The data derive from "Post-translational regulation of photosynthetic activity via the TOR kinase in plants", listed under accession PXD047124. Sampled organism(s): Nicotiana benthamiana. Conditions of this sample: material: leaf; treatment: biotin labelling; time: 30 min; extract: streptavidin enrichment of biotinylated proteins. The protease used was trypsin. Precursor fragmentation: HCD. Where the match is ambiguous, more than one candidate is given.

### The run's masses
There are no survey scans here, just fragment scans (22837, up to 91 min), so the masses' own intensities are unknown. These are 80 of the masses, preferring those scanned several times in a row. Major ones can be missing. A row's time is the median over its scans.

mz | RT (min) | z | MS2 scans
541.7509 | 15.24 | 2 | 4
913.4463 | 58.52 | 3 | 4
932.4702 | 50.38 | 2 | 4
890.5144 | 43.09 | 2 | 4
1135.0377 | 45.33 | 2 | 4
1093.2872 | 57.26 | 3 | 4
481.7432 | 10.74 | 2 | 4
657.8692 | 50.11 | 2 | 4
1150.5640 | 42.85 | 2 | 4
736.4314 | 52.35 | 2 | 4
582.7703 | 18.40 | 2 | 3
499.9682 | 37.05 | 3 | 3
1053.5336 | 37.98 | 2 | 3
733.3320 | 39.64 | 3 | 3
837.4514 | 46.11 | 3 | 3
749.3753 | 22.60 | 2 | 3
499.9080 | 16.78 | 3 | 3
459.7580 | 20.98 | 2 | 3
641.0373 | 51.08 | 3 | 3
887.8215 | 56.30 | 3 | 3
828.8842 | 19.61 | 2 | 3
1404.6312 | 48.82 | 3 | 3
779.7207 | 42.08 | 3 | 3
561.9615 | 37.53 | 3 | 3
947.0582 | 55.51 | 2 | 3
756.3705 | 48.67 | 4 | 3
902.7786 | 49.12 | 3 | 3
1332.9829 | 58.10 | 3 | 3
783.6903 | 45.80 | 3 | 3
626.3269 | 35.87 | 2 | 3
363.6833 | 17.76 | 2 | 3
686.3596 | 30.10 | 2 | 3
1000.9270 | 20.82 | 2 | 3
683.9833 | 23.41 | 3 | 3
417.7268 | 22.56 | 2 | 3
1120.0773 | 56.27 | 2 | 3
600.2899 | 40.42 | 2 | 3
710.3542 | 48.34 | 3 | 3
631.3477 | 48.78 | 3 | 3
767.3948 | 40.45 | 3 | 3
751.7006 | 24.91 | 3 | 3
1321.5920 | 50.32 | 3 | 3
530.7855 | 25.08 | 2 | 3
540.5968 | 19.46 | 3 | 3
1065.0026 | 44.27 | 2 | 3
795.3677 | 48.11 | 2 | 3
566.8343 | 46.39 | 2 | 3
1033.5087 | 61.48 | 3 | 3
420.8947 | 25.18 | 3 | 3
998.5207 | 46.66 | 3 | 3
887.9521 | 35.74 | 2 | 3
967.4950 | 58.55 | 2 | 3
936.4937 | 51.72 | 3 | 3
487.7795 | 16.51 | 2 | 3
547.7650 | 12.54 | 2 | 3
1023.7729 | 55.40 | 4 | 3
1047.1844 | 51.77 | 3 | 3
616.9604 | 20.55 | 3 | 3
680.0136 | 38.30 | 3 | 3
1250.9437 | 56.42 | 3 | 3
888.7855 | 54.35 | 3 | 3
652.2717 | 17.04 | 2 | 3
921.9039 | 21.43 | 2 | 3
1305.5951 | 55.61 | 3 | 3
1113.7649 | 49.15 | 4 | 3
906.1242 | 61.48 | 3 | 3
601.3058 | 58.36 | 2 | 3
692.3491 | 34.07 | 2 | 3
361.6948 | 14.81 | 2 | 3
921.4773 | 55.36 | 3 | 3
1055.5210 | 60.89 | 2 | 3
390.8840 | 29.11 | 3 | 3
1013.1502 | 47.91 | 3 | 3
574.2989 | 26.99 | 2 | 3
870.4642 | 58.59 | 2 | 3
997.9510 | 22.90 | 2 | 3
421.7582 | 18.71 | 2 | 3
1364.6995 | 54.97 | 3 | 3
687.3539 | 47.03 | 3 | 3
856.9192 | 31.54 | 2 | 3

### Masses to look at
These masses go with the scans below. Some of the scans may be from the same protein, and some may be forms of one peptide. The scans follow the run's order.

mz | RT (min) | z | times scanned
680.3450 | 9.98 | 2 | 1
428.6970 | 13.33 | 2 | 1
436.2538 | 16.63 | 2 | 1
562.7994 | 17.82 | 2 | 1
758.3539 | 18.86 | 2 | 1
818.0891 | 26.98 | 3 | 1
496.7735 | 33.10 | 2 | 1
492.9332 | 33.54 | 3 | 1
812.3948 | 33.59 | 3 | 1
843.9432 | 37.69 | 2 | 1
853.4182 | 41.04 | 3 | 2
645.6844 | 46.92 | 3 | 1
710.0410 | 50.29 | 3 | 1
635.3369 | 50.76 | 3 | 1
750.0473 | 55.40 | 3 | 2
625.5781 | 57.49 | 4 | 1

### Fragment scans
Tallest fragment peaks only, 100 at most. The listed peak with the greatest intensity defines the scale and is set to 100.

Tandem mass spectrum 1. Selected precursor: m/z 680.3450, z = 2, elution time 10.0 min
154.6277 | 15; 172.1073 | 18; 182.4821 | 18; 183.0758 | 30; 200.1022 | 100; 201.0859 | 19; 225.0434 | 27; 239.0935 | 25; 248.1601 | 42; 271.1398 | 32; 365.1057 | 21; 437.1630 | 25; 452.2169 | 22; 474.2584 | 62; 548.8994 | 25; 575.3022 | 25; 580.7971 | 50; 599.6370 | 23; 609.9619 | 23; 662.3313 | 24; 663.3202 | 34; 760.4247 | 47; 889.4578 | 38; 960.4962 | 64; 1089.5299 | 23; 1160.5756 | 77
Possible sequences:
1) AQAEAEGKTPETK: 90%
From: 60S ribosomal protein L7a (LOC104222388, A0A1U7VZX4, Nicotiana sylvestris)
Fragment matches:
172.1073 → a2+
183.0758 → b2-NH3+
200.1022 → b2+
201.0859 → internal AE
248.1601 → y2+
271.1398 → b3+
474.2584 → y4+
575.3022 → y5+
580.7971 → y11++
760.4247 → y7+
889.4578 → y8+
960.4962 → y9+
1089.5299 → y10+
1160.5756 → y11+

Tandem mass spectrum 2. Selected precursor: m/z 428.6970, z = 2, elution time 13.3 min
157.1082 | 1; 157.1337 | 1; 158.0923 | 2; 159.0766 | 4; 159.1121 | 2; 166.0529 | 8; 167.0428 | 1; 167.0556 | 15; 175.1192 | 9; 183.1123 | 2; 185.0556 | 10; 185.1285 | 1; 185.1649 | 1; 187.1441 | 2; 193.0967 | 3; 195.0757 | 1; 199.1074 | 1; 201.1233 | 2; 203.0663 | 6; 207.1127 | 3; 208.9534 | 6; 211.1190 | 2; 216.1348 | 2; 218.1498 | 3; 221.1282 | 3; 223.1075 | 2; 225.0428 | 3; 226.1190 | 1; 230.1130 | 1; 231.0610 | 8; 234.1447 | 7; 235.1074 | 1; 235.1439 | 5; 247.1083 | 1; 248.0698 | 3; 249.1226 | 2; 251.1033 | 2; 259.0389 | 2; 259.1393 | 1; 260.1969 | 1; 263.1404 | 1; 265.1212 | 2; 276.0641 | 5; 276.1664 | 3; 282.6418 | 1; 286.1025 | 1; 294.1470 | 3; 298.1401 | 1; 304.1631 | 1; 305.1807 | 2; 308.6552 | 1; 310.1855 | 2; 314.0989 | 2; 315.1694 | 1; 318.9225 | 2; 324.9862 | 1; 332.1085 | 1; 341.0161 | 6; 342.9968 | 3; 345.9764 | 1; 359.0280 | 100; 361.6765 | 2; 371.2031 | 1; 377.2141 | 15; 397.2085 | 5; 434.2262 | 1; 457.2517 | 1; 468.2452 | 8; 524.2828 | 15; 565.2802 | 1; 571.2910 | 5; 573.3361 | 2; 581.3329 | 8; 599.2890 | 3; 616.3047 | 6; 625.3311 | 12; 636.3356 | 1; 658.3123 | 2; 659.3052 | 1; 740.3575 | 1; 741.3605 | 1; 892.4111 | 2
Possible sequences:
1) DC(+57.02)LAYSK: 90%
From: NADP-dependent D-sorbitol-6-phosphate dehydrogenase-like (LOC104249826, A0A1U7YRP3, Nicotiana sylvestris)
Fragment matches:
216.1348 → y2-H2O+
234.1447 → y2+
248.0698 → a2+
276.0641 → b2+
397.2085 → y3+
468.2452 → y4+
581.3329 → y5+
741.3605 → y6+
Probable second peptide in the scan: DDTFTTR, charge 2, m/z 428.20; its peaks: y1+ 175.1192, b2+ 231.0610, y2+ 276.1664, b3+ 332.1085, y3+ 377.2141, y4+ 524.2828, y5+ 625.3311, y6+ 740.3575

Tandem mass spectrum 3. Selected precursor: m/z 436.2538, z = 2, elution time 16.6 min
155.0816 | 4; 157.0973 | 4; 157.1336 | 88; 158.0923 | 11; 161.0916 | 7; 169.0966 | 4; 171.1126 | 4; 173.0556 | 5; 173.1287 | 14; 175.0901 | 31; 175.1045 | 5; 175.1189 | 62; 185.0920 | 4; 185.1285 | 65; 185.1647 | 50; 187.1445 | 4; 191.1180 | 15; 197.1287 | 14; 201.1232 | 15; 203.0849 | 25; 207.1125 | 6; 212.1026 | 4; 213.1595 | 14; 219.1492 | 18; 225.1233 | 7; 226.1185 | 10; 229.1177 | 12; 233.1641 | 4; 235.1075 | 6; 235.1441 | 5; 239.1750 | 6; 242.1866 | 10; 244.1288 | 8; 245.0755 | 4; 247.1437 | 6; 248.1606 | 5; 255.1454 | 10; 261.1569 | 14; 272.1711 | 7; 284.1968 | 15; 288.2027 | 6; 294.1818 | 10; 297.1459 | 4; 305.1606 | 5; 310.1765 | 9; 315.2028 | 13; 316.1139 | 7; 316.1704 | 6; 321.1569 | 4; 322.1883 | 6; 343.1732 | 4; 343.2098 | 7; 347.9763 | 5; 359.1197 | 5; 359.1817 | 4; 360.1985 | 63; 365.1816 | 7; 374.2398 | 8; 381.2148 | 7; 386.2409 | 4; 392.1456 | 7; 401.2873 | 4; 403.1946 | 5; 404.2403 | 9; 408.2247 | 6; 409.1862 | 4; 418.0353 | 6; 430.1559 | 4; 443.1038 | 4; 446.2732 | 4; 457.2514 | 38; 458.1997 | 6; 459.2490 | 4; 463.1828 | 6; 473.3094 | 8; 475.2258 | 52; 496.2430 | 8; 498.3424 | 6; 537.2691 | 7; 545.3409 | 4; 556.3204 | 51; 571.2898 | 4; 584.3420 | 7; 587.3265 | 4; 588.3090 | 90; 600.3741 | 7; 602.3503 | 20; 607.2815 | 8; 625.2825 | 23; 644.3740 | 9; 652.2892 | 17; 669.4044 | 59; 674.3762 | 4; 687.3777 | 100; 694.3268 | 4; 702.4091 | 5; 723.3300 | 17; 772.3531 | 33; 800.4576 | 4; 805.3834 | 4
Possible sequences:
1) ALVIDGQR: 99%
From: Beta-galactosidase (LOC104217934, A0A1U7VW01, Nicotiana sylvestris)
Fragment matches:
157.1336 → a2+
158.0923 → y1-NH3+
175.1189 → y1+
185.1285 → b2+
284.1968 → b3+
343.1732 → y3-NH3+
360.1985 → y3+
458.1997 → y4-NH3+
475.2258 → y4+
588.3090 → y5+
687.3777 → y6+
800.4576 → y7+

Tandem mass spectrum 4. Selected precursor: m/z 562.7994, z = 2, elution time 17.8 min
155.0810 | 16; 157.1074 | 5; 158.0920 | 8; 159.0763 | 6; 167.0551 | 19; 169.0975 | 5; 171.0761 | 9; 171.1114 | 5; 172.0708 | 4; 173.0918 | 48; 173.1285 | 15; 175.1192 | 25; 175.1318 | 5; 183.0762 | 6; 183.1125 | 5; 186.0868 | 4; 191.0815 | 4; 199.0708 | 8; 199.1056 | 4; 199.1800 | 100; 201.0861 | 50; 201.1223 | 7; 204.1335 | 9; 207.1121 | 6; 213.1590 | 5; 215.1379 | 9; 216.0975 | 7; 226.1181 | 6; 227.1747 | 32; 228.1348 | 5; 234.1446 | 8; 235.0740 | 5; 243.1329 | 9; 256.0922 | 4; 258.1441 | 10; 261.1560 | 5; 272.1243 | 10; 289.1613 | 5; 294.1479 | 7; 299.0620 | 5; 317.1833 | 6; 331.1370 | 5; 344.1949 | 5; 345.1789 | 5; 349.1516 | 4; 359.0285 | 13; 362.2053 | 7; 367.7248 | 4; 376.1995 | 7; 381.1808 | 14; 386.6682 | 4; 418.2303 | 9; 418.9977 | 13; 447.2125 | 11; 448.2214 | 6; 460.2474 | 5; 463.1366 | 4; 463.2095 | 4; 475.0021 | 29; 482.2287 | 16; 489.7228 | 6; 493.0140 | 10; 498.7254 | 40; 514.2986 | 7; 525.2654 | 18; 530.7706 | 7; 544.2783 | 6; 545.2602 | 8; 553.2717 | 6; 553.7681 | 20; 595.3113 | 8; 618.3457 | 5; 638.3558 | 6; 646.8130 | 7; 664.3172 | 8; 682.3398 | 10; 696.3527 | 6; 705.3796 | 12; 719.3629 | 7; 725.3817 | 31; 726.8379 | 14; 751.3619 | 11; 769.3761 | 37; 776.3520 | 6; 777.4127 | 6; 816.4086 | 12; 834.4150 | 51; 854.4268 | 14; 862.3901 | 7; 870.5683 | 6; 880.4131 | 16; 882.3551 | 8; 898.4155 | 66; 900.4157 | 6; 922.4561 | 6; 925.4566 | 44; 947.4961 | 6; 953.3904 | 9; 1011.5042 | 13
Possible sequences:
1) LIESSLTSM(+15.99)K: 99%
From: Dynamin-related protein 5A (LOC104214162, A0A1U7V1G4, Nicotiana sylvestris)
Fragment matches:
199.1800 → a2+
227.1747 → b2+
294.1479 → y2+
317.1833 → y3-CH4SO+
381.1808 → y3+
418.2303 → y4-CH4SO+
482.2287 → y4+
595.3113 → y5+
618.3457 → y6-CH4SO+
682.3398 → y6+
705.3796 → y7-CH4SO+
751.3619 → y7-H2O+
769.3761 → y7+
834.4150 → y8-CH4SO+
880.4131 → y8-H2O+
898.4155 → y8+
1011.5042 → y9+
Probable second peptide in the scan: AEAESLYQSK, charge 2, m/z 563.27; its peaks: b2+ 201.0861, y2+ 234.1446, b3+ 272.1243, y3+ 362.2053, y4+ 525.2654, y6+ 725.3817, y7+ 854.4268, y8+ 925.4566

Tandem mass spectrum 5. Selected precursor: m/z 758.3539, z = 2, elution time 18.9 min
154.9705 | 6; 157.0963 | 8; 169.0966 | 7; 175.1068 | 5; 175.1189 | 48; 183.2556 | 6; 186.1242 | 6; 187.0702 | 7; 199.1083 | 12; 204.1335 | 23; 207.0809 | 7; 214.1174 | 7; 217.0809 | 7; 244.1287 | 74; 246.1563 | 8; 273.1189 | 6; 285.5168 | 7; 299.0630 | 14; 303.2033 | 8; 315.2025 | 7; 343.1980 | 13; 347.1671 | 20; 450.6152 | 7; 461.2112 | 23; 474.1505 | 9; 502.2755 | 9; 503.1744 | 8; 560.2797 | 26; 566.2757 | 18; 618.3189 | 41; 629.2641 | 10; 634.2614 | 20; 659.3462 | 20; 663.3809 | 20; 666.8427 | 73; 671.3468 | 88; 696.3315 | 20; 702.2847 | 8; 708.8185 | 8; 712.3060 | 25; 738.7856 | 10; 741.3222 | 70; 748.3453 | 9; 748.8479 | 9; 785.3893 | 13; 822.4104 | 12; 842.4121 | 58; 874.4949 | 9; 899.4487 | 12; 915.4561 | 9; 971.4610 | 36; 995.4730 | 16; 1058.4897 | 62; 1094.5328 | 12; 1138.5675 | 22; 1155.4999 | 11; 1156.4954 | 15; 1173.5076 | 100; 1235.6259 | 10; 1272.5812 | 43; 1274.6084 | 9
Possible sequences:
1) SGVVDSEGNPINGDR: 99%
From: phosphoglucomutase (alpha-D-glucose-1,6-bisphosphate-dependent) (LOC104247987, A0A1U7YKF1, Nicotiana sylvestris)
Fragment matches:
157.0963 → internal GV
175.1189 → y1+
187.0702 → internal EG
217.0809 → internal SE
244.1287 → b3+
273.1189 → y2-NH3+
315.2025 → a4+
343.1980 → b4+
347.1671 → y3+
461.2112 → y4+
671.3468 → y6+
785.3893 → y7+
842.4121 → y8+
971.4610 → y9+
1058.4897 → y10+
1155.4999 → y11-H2O+
1156.4954 → y11-NH3+
1173.5076 → y11+
1272.5812 → y12+

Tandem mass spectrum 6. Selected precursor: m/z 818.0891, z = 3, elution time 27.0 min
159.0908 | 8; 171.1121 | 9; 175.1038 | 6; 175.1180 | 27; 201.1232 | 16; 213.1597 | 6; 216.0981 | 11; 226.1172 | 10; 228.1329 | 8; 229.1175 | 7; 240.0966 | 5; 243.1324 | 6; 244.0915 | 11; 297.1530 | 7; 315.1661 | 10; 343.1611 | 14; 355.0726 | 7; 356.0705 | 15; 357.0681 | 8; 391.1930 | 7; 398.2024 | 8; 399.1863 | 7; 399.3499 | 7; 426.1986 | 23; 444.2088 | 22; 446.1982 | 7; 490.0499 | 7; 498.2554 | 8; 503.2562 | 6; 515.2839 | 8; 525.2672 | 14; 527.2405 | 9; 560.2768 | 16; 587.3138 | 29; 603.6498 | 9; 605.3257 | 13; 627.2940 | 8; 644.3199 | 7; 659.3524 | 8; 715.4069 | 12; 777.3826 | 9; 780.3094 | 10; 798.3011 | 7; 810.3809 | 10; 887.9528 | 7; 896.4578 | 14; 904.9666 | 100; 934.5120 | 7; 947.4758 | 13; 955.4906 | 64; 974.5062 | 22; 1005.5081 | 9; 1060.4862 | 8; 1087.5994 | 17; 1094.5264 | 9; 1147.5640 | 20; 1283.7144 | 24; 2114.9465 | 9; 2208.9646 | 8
Possible sequences:
1) VENTVTPQADNPVLC(+57.02)VKPVTDR: 99%
From: a variant or close relative of PI-PLC X-box domain-containing protein DDB_G0293730-like (LOC104245107, A0A1U7Y790, Nicotiana sylvestris)
Fragment matches:
175.1180 → y1+
201.1232 → a2+
213.1597 → internal VL
216.0981 → internal NT
226.1172 → internal PQ
229.1175 → b2+
244.0915 → internal EN
297.1530 → internal PQA
315.1661 → a3+
343.1611 → b3+
391.1930 → y3+
398.2024 → internal TPQA
426.1986 → b4-H2O+
444.2088 → b4+
525.2672 → b5-H2O+
587.3138 → y5+
627.2940 → b6-NH3+
644.3199 → b6+
715.4069 → y6+
896.4578 → y16-NH3++
904.9666 → y16++
955.4906 → y17++
974.5062 → y8+
1087.5994 → y9+
1283.7144 → y11+

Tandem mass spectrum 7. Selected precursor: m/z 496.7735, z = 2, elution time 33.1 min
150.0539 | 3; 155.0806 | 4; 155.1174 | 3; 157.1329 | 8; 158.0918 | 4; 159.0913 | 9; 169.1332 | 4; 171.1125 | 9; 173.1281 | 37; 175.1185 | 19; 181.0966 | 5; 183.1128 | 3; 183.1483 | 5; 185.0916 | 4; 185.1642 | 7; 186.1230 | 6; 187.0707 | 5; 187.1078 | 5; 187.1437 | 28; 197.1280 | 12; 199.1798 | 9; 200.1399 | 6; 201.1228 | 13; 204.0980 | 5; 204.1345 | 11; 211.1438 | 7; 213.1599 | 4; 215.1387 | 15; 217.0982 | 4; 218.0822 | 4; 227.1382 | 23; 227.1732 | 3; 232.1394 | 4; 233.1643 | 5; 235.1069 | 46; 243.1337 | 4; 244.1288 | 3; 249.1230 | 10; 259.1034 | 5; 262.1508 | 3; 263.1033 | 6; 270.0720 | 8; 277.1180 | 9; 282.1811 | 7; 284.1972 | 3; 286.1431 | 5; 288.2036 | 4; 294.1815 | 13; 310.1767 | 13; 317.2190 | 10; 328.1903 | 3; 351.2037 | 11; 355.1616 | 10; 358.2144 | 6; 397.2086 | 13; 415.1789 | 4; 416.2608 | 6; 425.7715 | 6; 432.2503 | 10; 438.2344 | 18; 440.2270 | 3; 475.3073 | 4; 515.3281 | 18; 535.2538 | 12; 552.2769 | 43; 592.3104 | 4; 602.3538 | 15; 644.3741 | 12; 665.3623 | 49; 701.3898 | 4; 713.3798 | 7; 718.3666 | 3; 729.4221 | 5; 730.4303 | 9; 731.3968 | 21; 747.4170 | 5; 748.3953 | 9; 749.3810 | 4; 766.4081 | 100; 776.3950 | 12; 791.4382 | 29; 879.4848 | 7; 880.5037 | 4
Possible sequences:
1) (+42.01)-AITLNSGFK: 99%
From: NADP-dependent D-sorbitol-6-phosphate dehydrogenase-like (LOC104249826, A0A1U7YRP3, Nicotiana sylvestris)
Fragment matches:
227.1382 → b2+
259.1034 → internal NSG
294.1815 → y2+
310.1767 → b3-H2O+
328.1903 → b3+
351.2037 → y3+
438.2344 → y4+
535.2538 → y5-NH3+
552.2769 → y5+
665.3623 → y6+
748.3953 → y7-H2O+
749.3810 → y7-NH3+
766.4081 → y7+
879.4848 → y8+
Probable second peptide in the scan: SLFEVLQR, charge 2, m/z 496.28; its peaks: y1+ 175.1185, b2+ 201.1228, y3+ 416.2608, y4+ 515.3281, y5+ 644.3741, y6+ 791.4382

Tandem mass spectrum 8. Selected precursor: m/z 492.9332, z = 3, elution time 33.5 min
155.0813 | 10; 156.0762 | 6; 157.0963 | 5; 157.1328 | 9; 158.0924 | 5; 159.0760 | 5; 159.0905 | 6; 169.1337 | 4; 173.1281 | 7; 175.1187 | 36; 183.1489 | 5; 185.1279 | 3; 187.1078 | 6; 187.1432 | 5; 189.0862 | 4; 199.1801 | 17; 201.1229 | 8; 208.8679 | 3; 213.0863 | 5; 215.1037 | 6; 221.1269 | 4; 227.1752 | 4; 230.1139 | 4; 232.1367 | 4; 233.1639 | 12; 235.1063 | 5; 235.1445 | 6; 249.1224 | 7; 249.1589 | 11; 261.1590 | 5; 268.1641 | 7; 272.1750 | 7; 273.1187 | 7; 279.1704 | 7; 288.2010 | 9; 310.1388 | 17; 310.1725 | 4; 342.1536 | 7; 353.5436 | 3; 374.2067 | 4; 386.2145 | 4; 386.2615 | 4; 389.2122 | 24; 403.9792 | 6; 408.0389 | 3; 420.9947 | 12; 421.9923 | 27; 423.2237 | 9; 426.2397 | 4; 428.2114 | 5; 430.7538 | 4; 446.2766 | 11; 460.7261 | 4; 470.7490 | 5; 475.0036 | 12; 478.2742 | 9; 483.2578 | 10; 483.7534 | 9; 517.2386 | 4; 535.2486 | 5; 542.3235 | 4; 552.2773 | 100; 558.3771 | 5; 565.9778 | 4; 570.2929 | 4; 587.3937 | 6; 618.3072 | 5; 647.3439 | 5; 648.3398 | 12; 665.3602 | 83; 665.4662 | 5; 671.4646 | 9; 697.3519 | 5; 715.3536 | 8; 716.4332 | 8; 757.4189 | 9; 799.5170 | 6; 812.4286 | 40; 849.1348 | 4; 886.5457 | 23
Possible sequences:
1) KNPPDIFLYVDR: 90%
From: Translocase of chloroplast 159, chloroplastic-like (LOC142161645, A0AC58TTH2, Nicotiana tabacum)
Fragment matches:
158.0924 → y1-NH3+
175.1187 → y1+
273.1187 → y2-NH3+
310.1388 → internal PPD
389.2122 → y3+
423.2237 → internal PPDI
535.2486 → b5-NH3+
552.2773 → b5+
570.2929 → internal PPDIF
647.3439 → b6-H2O+
648.3398 → b6-NH3+
665.3602 → b6+
812.4286 → b7+

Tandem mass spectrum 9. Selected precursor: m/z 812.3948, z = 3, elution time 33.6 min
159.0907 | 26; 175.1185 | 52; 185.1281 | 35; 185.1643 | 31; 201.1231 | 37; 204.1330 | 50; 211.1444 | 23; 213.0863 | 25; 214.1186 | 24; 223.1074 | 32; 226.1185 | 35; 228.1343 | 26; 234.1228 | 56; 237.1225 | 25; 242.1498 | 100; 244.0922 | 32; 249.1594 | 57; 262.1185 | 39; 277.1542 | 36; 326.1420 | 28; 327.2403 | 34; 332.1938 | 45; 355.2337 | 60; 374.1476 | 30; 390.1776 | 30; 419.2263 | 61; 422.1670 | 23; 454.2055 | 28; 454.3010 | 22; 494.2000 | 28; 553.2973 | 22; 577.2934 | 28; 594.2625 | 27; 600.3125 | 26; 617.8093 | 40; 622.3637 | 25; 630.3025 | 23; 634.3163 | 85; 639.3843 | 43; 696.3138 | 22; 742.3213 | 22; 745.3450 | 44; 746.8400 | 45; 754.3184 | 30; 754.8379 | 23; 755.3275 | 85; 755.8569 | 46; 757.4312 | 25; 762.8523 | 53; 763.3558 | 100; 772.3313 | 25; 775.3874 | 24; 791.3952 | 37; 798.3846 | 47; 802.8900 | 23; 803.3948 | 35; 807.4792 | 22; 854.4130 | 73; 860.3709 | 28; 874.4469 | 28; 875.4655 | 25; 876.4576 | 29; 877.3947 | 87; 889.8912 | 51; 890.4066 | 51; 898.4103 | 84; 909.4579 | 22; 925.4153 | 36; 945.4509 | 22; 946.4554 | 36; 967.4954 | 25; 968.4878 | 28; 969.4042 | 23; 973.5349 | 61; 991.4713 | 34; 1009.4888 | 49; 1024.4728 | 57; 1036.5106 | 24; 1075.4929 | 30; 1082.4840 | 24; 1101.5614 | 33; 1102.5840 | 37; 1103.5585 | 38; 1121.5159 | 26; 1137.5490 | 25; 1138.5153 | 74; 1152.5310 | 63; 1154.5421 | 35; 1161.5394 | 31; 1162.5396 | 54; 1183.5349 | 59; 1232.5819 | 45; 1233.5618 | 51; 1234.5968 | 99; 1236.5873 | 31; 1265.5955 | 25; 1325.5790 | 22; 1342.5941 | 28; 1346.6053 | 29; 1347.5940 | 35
Possible sequences:
1) AANAHEFIISM(+15.99)PQGYDTLVGER: 85%
From: ABC transporter B family member 28 isoform X1 (LOC104235344, A0A1U7X5K4, Nicotiana sylvestris)
Fragment matches:
175.1185 → y1+
594.2625 → b6+
617.8093 → y11++
854.4130 → b8+
967.4954 → b9+
991.4713 → y9-H2O+
1009.4888 → y9+
1036.5106 → b10-H2O+
1137.5490 → y10+
1234.5968 → y11+

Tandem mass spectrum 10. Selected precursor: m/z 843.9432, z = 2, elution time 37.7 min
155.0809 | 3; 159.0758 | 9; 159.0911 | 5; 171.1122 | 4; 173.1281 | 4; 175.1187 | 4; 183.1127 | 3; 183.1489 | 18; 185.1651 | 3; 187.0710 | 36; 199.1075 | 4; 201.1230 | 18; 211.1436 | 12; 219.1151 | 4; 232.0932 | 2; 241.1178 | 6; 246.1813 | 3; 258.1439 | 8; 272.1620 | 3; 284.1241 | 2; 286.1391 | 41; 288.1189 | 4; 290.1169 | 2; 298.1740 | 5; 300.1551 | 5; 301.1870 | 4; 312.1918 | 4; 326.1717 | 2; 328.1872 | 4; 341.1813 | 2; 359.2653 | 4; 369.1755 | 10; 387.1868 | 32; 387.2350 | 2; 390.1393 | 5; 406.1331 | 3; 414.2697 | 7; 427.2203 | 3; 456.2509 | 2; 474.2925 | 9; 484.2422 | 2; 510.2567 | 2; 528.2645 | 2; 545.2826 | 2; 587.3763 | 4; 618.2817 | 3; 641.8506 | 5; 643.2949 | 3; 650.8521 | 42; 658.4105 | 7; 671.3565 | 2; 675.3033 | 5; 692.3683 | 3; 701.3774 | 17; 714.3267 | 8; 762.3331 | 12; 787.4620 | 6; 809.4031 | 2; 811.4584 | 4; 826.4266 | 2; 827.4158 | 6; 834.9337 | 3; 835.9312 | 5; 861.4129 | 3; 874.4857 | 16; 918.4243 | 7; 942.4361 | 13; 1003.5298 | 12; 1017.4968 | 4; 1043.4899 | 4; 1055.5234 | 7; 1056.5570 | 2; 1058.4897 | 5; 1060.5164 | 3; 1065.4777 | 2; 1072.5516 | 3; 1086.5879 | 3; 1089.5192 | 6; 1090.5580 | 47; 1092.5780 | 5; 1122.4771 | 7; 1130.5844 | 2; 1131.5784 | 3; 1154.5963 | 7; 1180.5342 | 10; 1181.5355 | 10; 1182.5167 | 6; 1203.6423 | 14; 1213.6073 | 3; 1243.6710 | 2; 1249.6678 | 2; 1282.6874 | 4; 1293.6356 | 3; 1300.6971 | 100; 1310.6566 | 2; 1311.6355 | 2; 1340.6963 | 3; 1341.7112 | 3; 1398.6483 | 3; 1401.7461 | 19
Possible sequences:
1) DAVTPLSESEAIDLVK: 99%
From: Proteasome subunit beta (LOC104244710, A0A1U7Y976, Nicotiana sylvestris)
Fragment matches:
159.0758 → a2+
171.1122 → internal AV
173.1281 → internal VT-CO
183.1127 → internal VT-H2O
183.1489 → internal PL-CO
187.0710 → b2+
199.1075 → internal TP
201.1230 → internal VT
211.1436 → internal PL
246.1813 → y2+
258.1439 → a3+
272.1620 → internal AVT
286.1391 → b3+
288.1189 → internal SEA
298.1740 → internal VTP
300.1551 → internal AID
312.1918 → internal TPL
328.1872 → internal DLV
359.2653 → y3+
369.1755 → b4-H2O+
387.1868 → b4+
427.2203 → internal PLSE
474.2925 → y4+
484.2422 → b5+
587.3763 → y5+
641.8506 → y12-H2O++
643.2949 → internal PLSESE
650.8521 → y12++
658.4105 → y6+
692.3683 → y13-H2O++
701.3774 → y13++
787.4620 → y7+
834.9337 → precursor-H2O++
874.4857 → y8+
1003.5298 → y9+
1072.5516 → y10-H2O+
1090.5580 → y10+
1203.6423 → y11+
1282.6874 → y12-H2O+
1300.6971 → y12+
1401.7461 → y13+

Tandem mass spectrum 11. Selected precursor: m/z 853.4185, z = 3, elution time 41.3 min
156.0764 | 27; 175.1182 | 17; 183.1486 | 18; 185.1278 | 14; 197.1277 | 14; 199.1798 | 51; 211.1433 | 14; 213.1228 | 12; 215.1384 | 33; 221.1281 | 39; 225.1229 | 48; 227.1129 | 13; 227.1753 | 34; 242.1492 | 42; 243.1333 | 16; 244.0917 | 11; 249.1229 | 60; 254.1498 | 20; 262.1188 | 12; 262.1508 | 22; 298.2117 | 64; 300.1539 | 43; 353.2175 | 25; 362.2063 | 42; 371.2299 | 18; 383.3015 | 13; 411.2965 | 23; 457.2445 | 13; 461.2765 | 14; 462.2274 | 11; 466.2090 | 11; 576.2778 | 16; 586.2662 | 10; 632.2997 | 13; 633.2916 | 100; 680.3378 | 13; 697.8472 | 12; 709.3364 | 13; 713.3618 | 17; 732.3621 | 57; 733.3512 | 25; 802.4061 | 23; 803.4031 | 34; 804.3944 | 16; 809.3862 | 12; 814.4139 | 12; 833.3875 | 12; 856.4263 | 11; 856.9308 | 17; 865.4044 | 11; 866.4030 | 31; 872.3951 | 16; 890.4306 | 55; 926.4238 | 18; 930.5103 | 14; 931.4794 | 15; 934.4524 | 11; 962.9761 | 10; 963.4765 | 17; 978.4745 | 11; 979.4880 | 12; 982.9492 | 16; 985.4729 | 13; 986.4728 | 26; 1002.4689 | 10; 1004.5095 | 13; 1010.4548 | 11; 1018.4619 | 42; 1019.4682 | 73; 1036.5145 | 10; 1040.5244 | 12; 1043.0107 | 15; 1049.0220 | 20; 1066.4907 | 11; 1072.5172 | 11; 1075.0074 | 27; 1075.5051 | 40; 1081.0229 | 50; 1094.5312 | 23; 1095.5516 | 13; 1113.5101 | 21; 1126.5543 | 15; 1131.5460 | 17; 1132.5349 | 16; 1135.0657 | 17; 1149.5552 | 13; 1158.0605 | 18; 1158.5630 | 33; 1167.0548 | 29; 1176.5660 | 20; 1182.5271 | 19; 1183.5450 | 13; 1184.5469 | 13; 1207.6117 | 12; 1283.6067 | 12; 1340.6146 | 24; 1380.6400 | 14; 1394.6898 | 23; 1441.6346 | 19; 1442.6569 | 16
Possible sequences:
1) LQEN(+0.98)FNVLDFELTKEDM(+15.99)DLVK at M+1: 45%
2) LQENFNVLDFELTKEDM(+15.99)DLVK at M+2: 15%
3) LQENFN(+0.98)VLDFELTKEDM(+15.99)DLVK at M+1: 10%
From: a variant or close relative of NADP-dependent D-sorbitol-6-phosphate dehydrogenase-like (LOC104249826, A0A1U7YRP3, Nicotiana sylvestris), if the peptide is right
Fragment matches under the best match:
225.1229 → b2-NH3+
242.1492 → b2+
633.2916 → b5+
733.3512 → y12-H2O++
856.4263 → y14++
856.9308 → y14++ iso1
865.4044 → y7+
866.4030 → y7+ iso1
962.9761 → y16++
963.4765 → y16++ iso1
1004.5095 → y17-CH4SO++
1036.5145 → y17++
1094.5312 → y9+
1126.5543 → y19-CH4SO++
1149.5552 → y19-H2O++
1158.5630 → y19++
1207.6117 → y10+

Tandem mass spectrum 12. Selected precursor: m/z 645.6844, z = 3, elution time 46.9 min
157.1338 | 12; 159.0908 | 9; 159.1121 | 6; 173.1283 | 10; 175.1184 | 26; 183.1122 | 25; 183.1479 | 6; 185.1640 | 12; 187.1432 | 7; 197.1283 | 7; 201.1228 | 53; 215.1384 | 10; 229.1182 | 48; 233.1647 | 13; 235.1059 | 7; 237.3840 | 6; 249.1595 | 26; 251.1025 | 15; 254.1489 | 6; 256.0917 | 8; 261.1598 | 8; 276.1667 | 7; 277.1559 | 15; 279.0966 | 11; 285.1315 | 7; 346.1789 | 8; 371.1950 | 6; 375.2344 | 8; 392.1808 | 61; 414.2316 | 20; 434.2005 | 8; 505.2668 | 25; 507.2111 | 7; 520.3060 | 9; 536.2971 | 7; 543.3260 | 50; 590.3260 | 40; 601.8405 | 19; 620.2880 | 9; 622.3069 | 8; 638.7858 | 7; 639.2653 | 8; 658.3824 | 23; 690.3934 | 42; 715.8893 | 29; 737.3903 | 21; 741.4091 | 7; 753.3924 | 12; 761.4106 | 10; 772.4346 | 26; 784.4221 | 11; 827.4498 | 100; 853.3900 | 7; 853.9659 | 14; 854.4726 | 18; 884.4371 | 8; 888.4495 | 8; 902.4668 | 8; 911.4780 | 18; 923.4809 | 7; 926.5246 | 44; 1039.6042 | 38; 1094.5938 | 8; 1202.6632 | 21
Possible sequences:
1) LDYLDLYLVHFPVATR: 99%
From: NADP-dependent D-sorbitol-6-phosphate dehydrogenase-like (LOC104249826, A0A1U7YRP3, Nicotiana sylvestris)
Fragment matches:
175.1184 → y1+
197.1283 → internal PV
201.1228 → a2+
229.1182 → b2+
249.1595 → internal YL-CO
251.1025 → internal DY-CO
276.1667 → y2+
277.1559 → internal YL
279.0966 → internal DY
392.1808 → b3+
414.2316 → y7++
505.2668 → b4+
507.2111 → internal DYLD
520.3060 → y9++
543.3260 → y5+
601.8405 → y10++
620.2880 → b5+
658.3824 → y11++
690.3934 → y6+
715.8893 → y12++
772.4346 → y13++
827.4498 → y7+
853.9659 → y14++
854.4726 → y14++ iso1
902.4668 → y15-H2O++
911.4780 → y15++
926.5246 → y8+
1039.6042 → y9+
1202.6632 → y10+

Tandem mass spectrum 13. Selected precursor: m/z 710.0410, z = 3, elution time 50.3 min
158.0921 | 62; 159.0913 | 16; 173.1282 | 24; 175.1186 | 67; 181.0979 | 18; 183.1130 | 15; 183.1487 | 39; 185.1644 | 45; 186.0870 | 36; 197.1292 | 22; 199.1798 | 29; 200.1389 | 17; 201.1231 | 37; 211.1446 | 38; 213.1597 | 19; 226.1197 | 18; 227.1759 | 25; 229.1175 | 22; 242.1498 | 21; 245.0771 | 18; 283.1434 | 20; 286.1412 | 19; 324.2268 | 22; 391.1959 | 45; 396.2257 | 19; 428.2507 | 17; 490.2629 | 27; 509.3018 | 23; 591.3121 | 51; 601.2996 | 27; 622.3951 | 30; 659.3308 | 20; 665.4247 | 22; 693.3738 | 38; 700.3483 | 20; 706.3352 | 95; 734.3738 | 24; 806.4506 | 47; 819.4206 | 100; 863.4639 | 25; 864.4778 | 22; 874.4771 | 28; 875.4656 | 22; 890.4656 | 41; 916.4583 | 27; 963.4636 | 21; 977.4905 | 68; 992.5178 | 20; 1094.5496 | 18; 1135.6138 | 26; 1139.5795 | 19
Possible sequences:
1) NAPILILDEATSALDTVSER: 99%
From: ABC transporter B family member 28 isoform X1 (LOC104235344, A0A1U7X5K4, Nicotiana sylvestris)
Fragment matches:
158.0921 → a2+
173.1282 → internal TV-CO
175.1186 → y1+
183.1130 → internal TV-H2O
183.1487 → internal PI-CO
186.0870 → b2+
199.1798 → internal IL-CO
201.1231 → internal TV
211.1446 → internal PI
227.1759 → internal IL
229.1175 → internal LD
245.0771 → internal DE
283.1434 → b3+
324.2268 → internal PIL
391.1959 → y3+
396.2257 → b4+
490.2629 → y4+
509.3018 → b5+
591.3121 → y5+
622.3951 → b6+
665.4247 → internal PILILD
706.3352 → y6+
819.4206 → y7+
890.4656 → y8+
977.4905 → y9+

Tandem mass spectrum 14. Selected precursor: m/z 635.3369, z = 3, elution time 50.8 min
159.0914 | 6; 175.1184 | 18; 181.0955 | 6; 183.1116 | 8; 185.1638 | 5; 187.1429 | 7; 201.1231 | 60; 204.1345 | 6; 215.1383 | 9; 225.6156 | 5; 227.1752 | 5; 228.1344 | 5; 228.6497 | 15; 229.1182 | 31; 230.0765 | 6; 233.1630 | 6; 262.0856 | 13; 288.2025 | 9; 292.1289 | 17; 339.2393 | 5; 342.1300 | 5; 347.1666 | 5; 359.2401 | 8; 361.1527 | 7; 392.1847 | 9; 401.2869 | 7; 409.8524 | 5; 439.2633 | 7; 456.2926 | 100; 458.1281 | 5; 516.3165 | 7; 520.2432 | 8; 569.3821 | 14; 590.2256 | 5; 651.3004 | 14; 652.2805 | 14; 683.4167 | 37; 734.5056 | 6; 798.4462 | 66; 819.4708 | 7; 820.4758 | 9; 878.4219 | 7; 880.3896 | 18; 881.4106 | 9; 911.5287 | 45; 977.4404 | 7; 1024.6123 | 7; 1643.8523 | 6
Possible sequences:
1) DLYQVNM(+15.99)ILDNLPALR: 99%
From: Transmembrane 9 superfamily member (LOC104238146, A0A1U7XF86, Nicotiana sylvestris)
Fragment matches:
175.1184 → y1+
201.1231 → a2+
227.1752 → internal IL
228.1344 → internal QV
228.6497 → y4++
229.1182 → b2+
230.0765 → internal DN
262.0856 → internal NM(+15.99)
288.2025 → y2+
292.1289 → internal YQ
359.2401 → y3+
361.1527 → internal VNM(+15.99)
392.1847 → b3+
439.2633 → y4-NH3+
456.2926 → y4+
520.2432 → b4+
569.3821 → y5+
683.4167 → y6+
798.4462 → y7+
880.3896 → b7+
911.5287 → y8+
1024.6123 → y9+

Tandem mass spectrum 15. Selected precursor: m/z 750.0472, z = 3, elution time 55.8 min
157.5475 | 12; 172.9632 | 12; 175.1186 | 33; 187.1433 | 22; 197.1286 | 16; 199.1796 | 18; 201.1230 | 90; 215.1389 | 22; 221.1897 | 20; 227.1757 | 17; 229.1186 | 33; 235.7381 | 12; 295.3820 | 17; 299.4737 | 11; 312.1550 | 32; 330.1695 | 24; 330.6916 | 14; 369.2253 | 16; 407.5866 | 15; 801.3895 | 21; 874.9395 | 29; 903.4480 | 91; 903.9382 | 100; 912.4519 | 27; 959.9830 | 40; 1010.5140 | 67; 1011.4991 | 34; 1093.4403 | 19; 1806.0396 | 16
Possible sequences: unidentified

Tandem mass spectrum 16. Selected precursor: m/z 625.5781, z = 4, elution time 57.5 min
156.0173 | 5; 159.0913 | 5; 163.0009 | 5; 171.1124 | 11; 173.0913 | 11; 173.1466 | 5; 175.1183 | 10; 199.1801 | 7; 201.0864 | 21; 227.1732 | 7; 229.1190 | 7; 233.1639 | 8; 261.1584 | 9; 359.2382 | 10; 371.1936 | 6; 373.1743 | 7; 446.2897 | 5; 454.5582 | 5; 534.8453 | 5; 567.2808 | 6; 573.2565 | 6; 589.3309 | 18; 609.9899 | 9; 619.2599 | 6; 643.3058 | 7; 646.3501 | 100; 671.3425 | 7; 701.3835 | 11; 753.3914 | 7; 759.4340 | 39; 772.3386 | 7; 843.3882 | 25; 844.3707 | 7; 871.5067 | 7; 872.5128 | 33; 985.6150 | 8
Possible sequences:
1) AEATDVANAVLDGTDAILLGAETLR: 90%
From: Pyruvate kinase (LOC104216056, A0A1U7VR12, Nicotiana sylvestris)
Fragment matches:
171.1124 → internal VA
173.0913 → a2+
175.1183 → y1+
199.1801 → internal IL-CO
201.0864 → b2+
227.1732 → internal IL
229.1190 → internal LD
371.1936 → internal LGAE
373.1743 → b4+
589.3309 → y5+
646.3501 → y6+
759.4340 → y7+
772.3386 → b8+
843.3882 → b9+
872.5128 → y8+
985.6150 → y9+

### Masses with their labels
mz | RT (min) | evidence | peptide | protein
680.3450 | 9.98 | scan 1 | AQAEAEGKTPETK | 60S ribosomal protein L7a (A0A1U7VZX4)
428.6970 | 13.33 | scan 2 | DC(+57.02)LAYSK | NADP-dependent D-sorbitol-6-phosphate dehydrogenase-like (A0A1U7YRP3)
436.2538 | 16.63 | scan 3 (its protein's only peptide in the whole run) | ALVIDGQR | Beta-galactosidase (A0A1U7VW01) (rests on one peptide)
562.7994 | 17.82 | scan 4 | LIESSLTSM(+15.99)K | Dynamin-related protein 5A (A0A1U7V1G4)
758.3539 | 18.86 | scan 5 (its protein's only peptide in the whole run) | SGVVDSEGNPINGDR | phosphoglucomutase (alpha-D-glucose-1,6-bisphosphate-dependent) (A0A1U7YKF1) (rests on one peptide)
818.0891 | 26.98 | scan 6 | VENTVTPQADNPVLC(+57.02)VKPVTDR | a variant or close relative of PI-PLC X-box domain-containing protein DDB_G0293730-like (A0A1U7Y790)
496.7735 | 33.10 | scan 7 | (+42.01)-AITLNSGFK | NADP-dependent D-sorbitol-6-phosphate dehydrogenase-like (A0A1U7YRP3)
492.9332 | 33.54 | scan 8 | KNPPDIFLYVDR | Translocase of chloroplast 159, chloroplastic-like (A0AC58TTH2)
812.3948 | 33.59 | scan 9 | AANAHEFIISM(+15.99)PQGYDTLVGER | ABC transporter B family member 28 isoform X1 (A0A1U7X5K4)
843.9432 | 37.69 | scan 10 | DAVTPLSESEAIDLVK | Proteasome subunit beta (A0A1U7Y976)
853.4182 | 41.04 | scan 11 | LQEN(+0.98)FNVLDFELTKEDM(+15.99)DLVK at M+1 (only a guess) | a variant or close relative of NADP-dependent D-sorbitol-6-phosphate dehydrogenase-like (A0A1U7YRP3), if the peptide is right
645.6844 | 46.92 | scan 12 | LDYLDLYLVHFPVATR | NADP-dependent D-sorbitol-6-phosphate dehydrogenase-like (A0A1U7YRP3)
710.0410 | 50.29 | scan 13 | NAPILILDEATSALDTVSER | ABC transporter B family member 28 isoform X1 (A0A1U7X5K4)
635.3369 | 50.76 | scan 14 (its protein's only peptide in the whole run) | DLYQVNM(+15.99)ILDNLPALR | Transmembrane 9 superfamily member (A0A1U7XF86) (rests on one peptide)
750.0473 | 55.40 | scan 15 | no label | -
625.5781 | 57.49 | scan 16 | AEATDVANAVLDGTDAILLGAETLR | Pyruvate kinase (A0A1U7VR12)

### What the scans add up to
- Scans 2, 7 and 12: 3 peptides of NADP-dependent D-sorbitol-6-phosphate dehydrogenase-like (LOC104249826, A0A1U7YRP3, Nicotiana sylvestris). These scans cover residues 2-10, 98-113 and 169-175 of its 309 residues. Scan 11 may belong here too.
- Scans 9 and 13: 2 peptides of ABC transporter B family member 28 isoform X1 (LOC104235344, A0A1U7X5K4, Nicotiana sylvestris). These scans cover residues 489-510 and 531-550 of its 617 residues.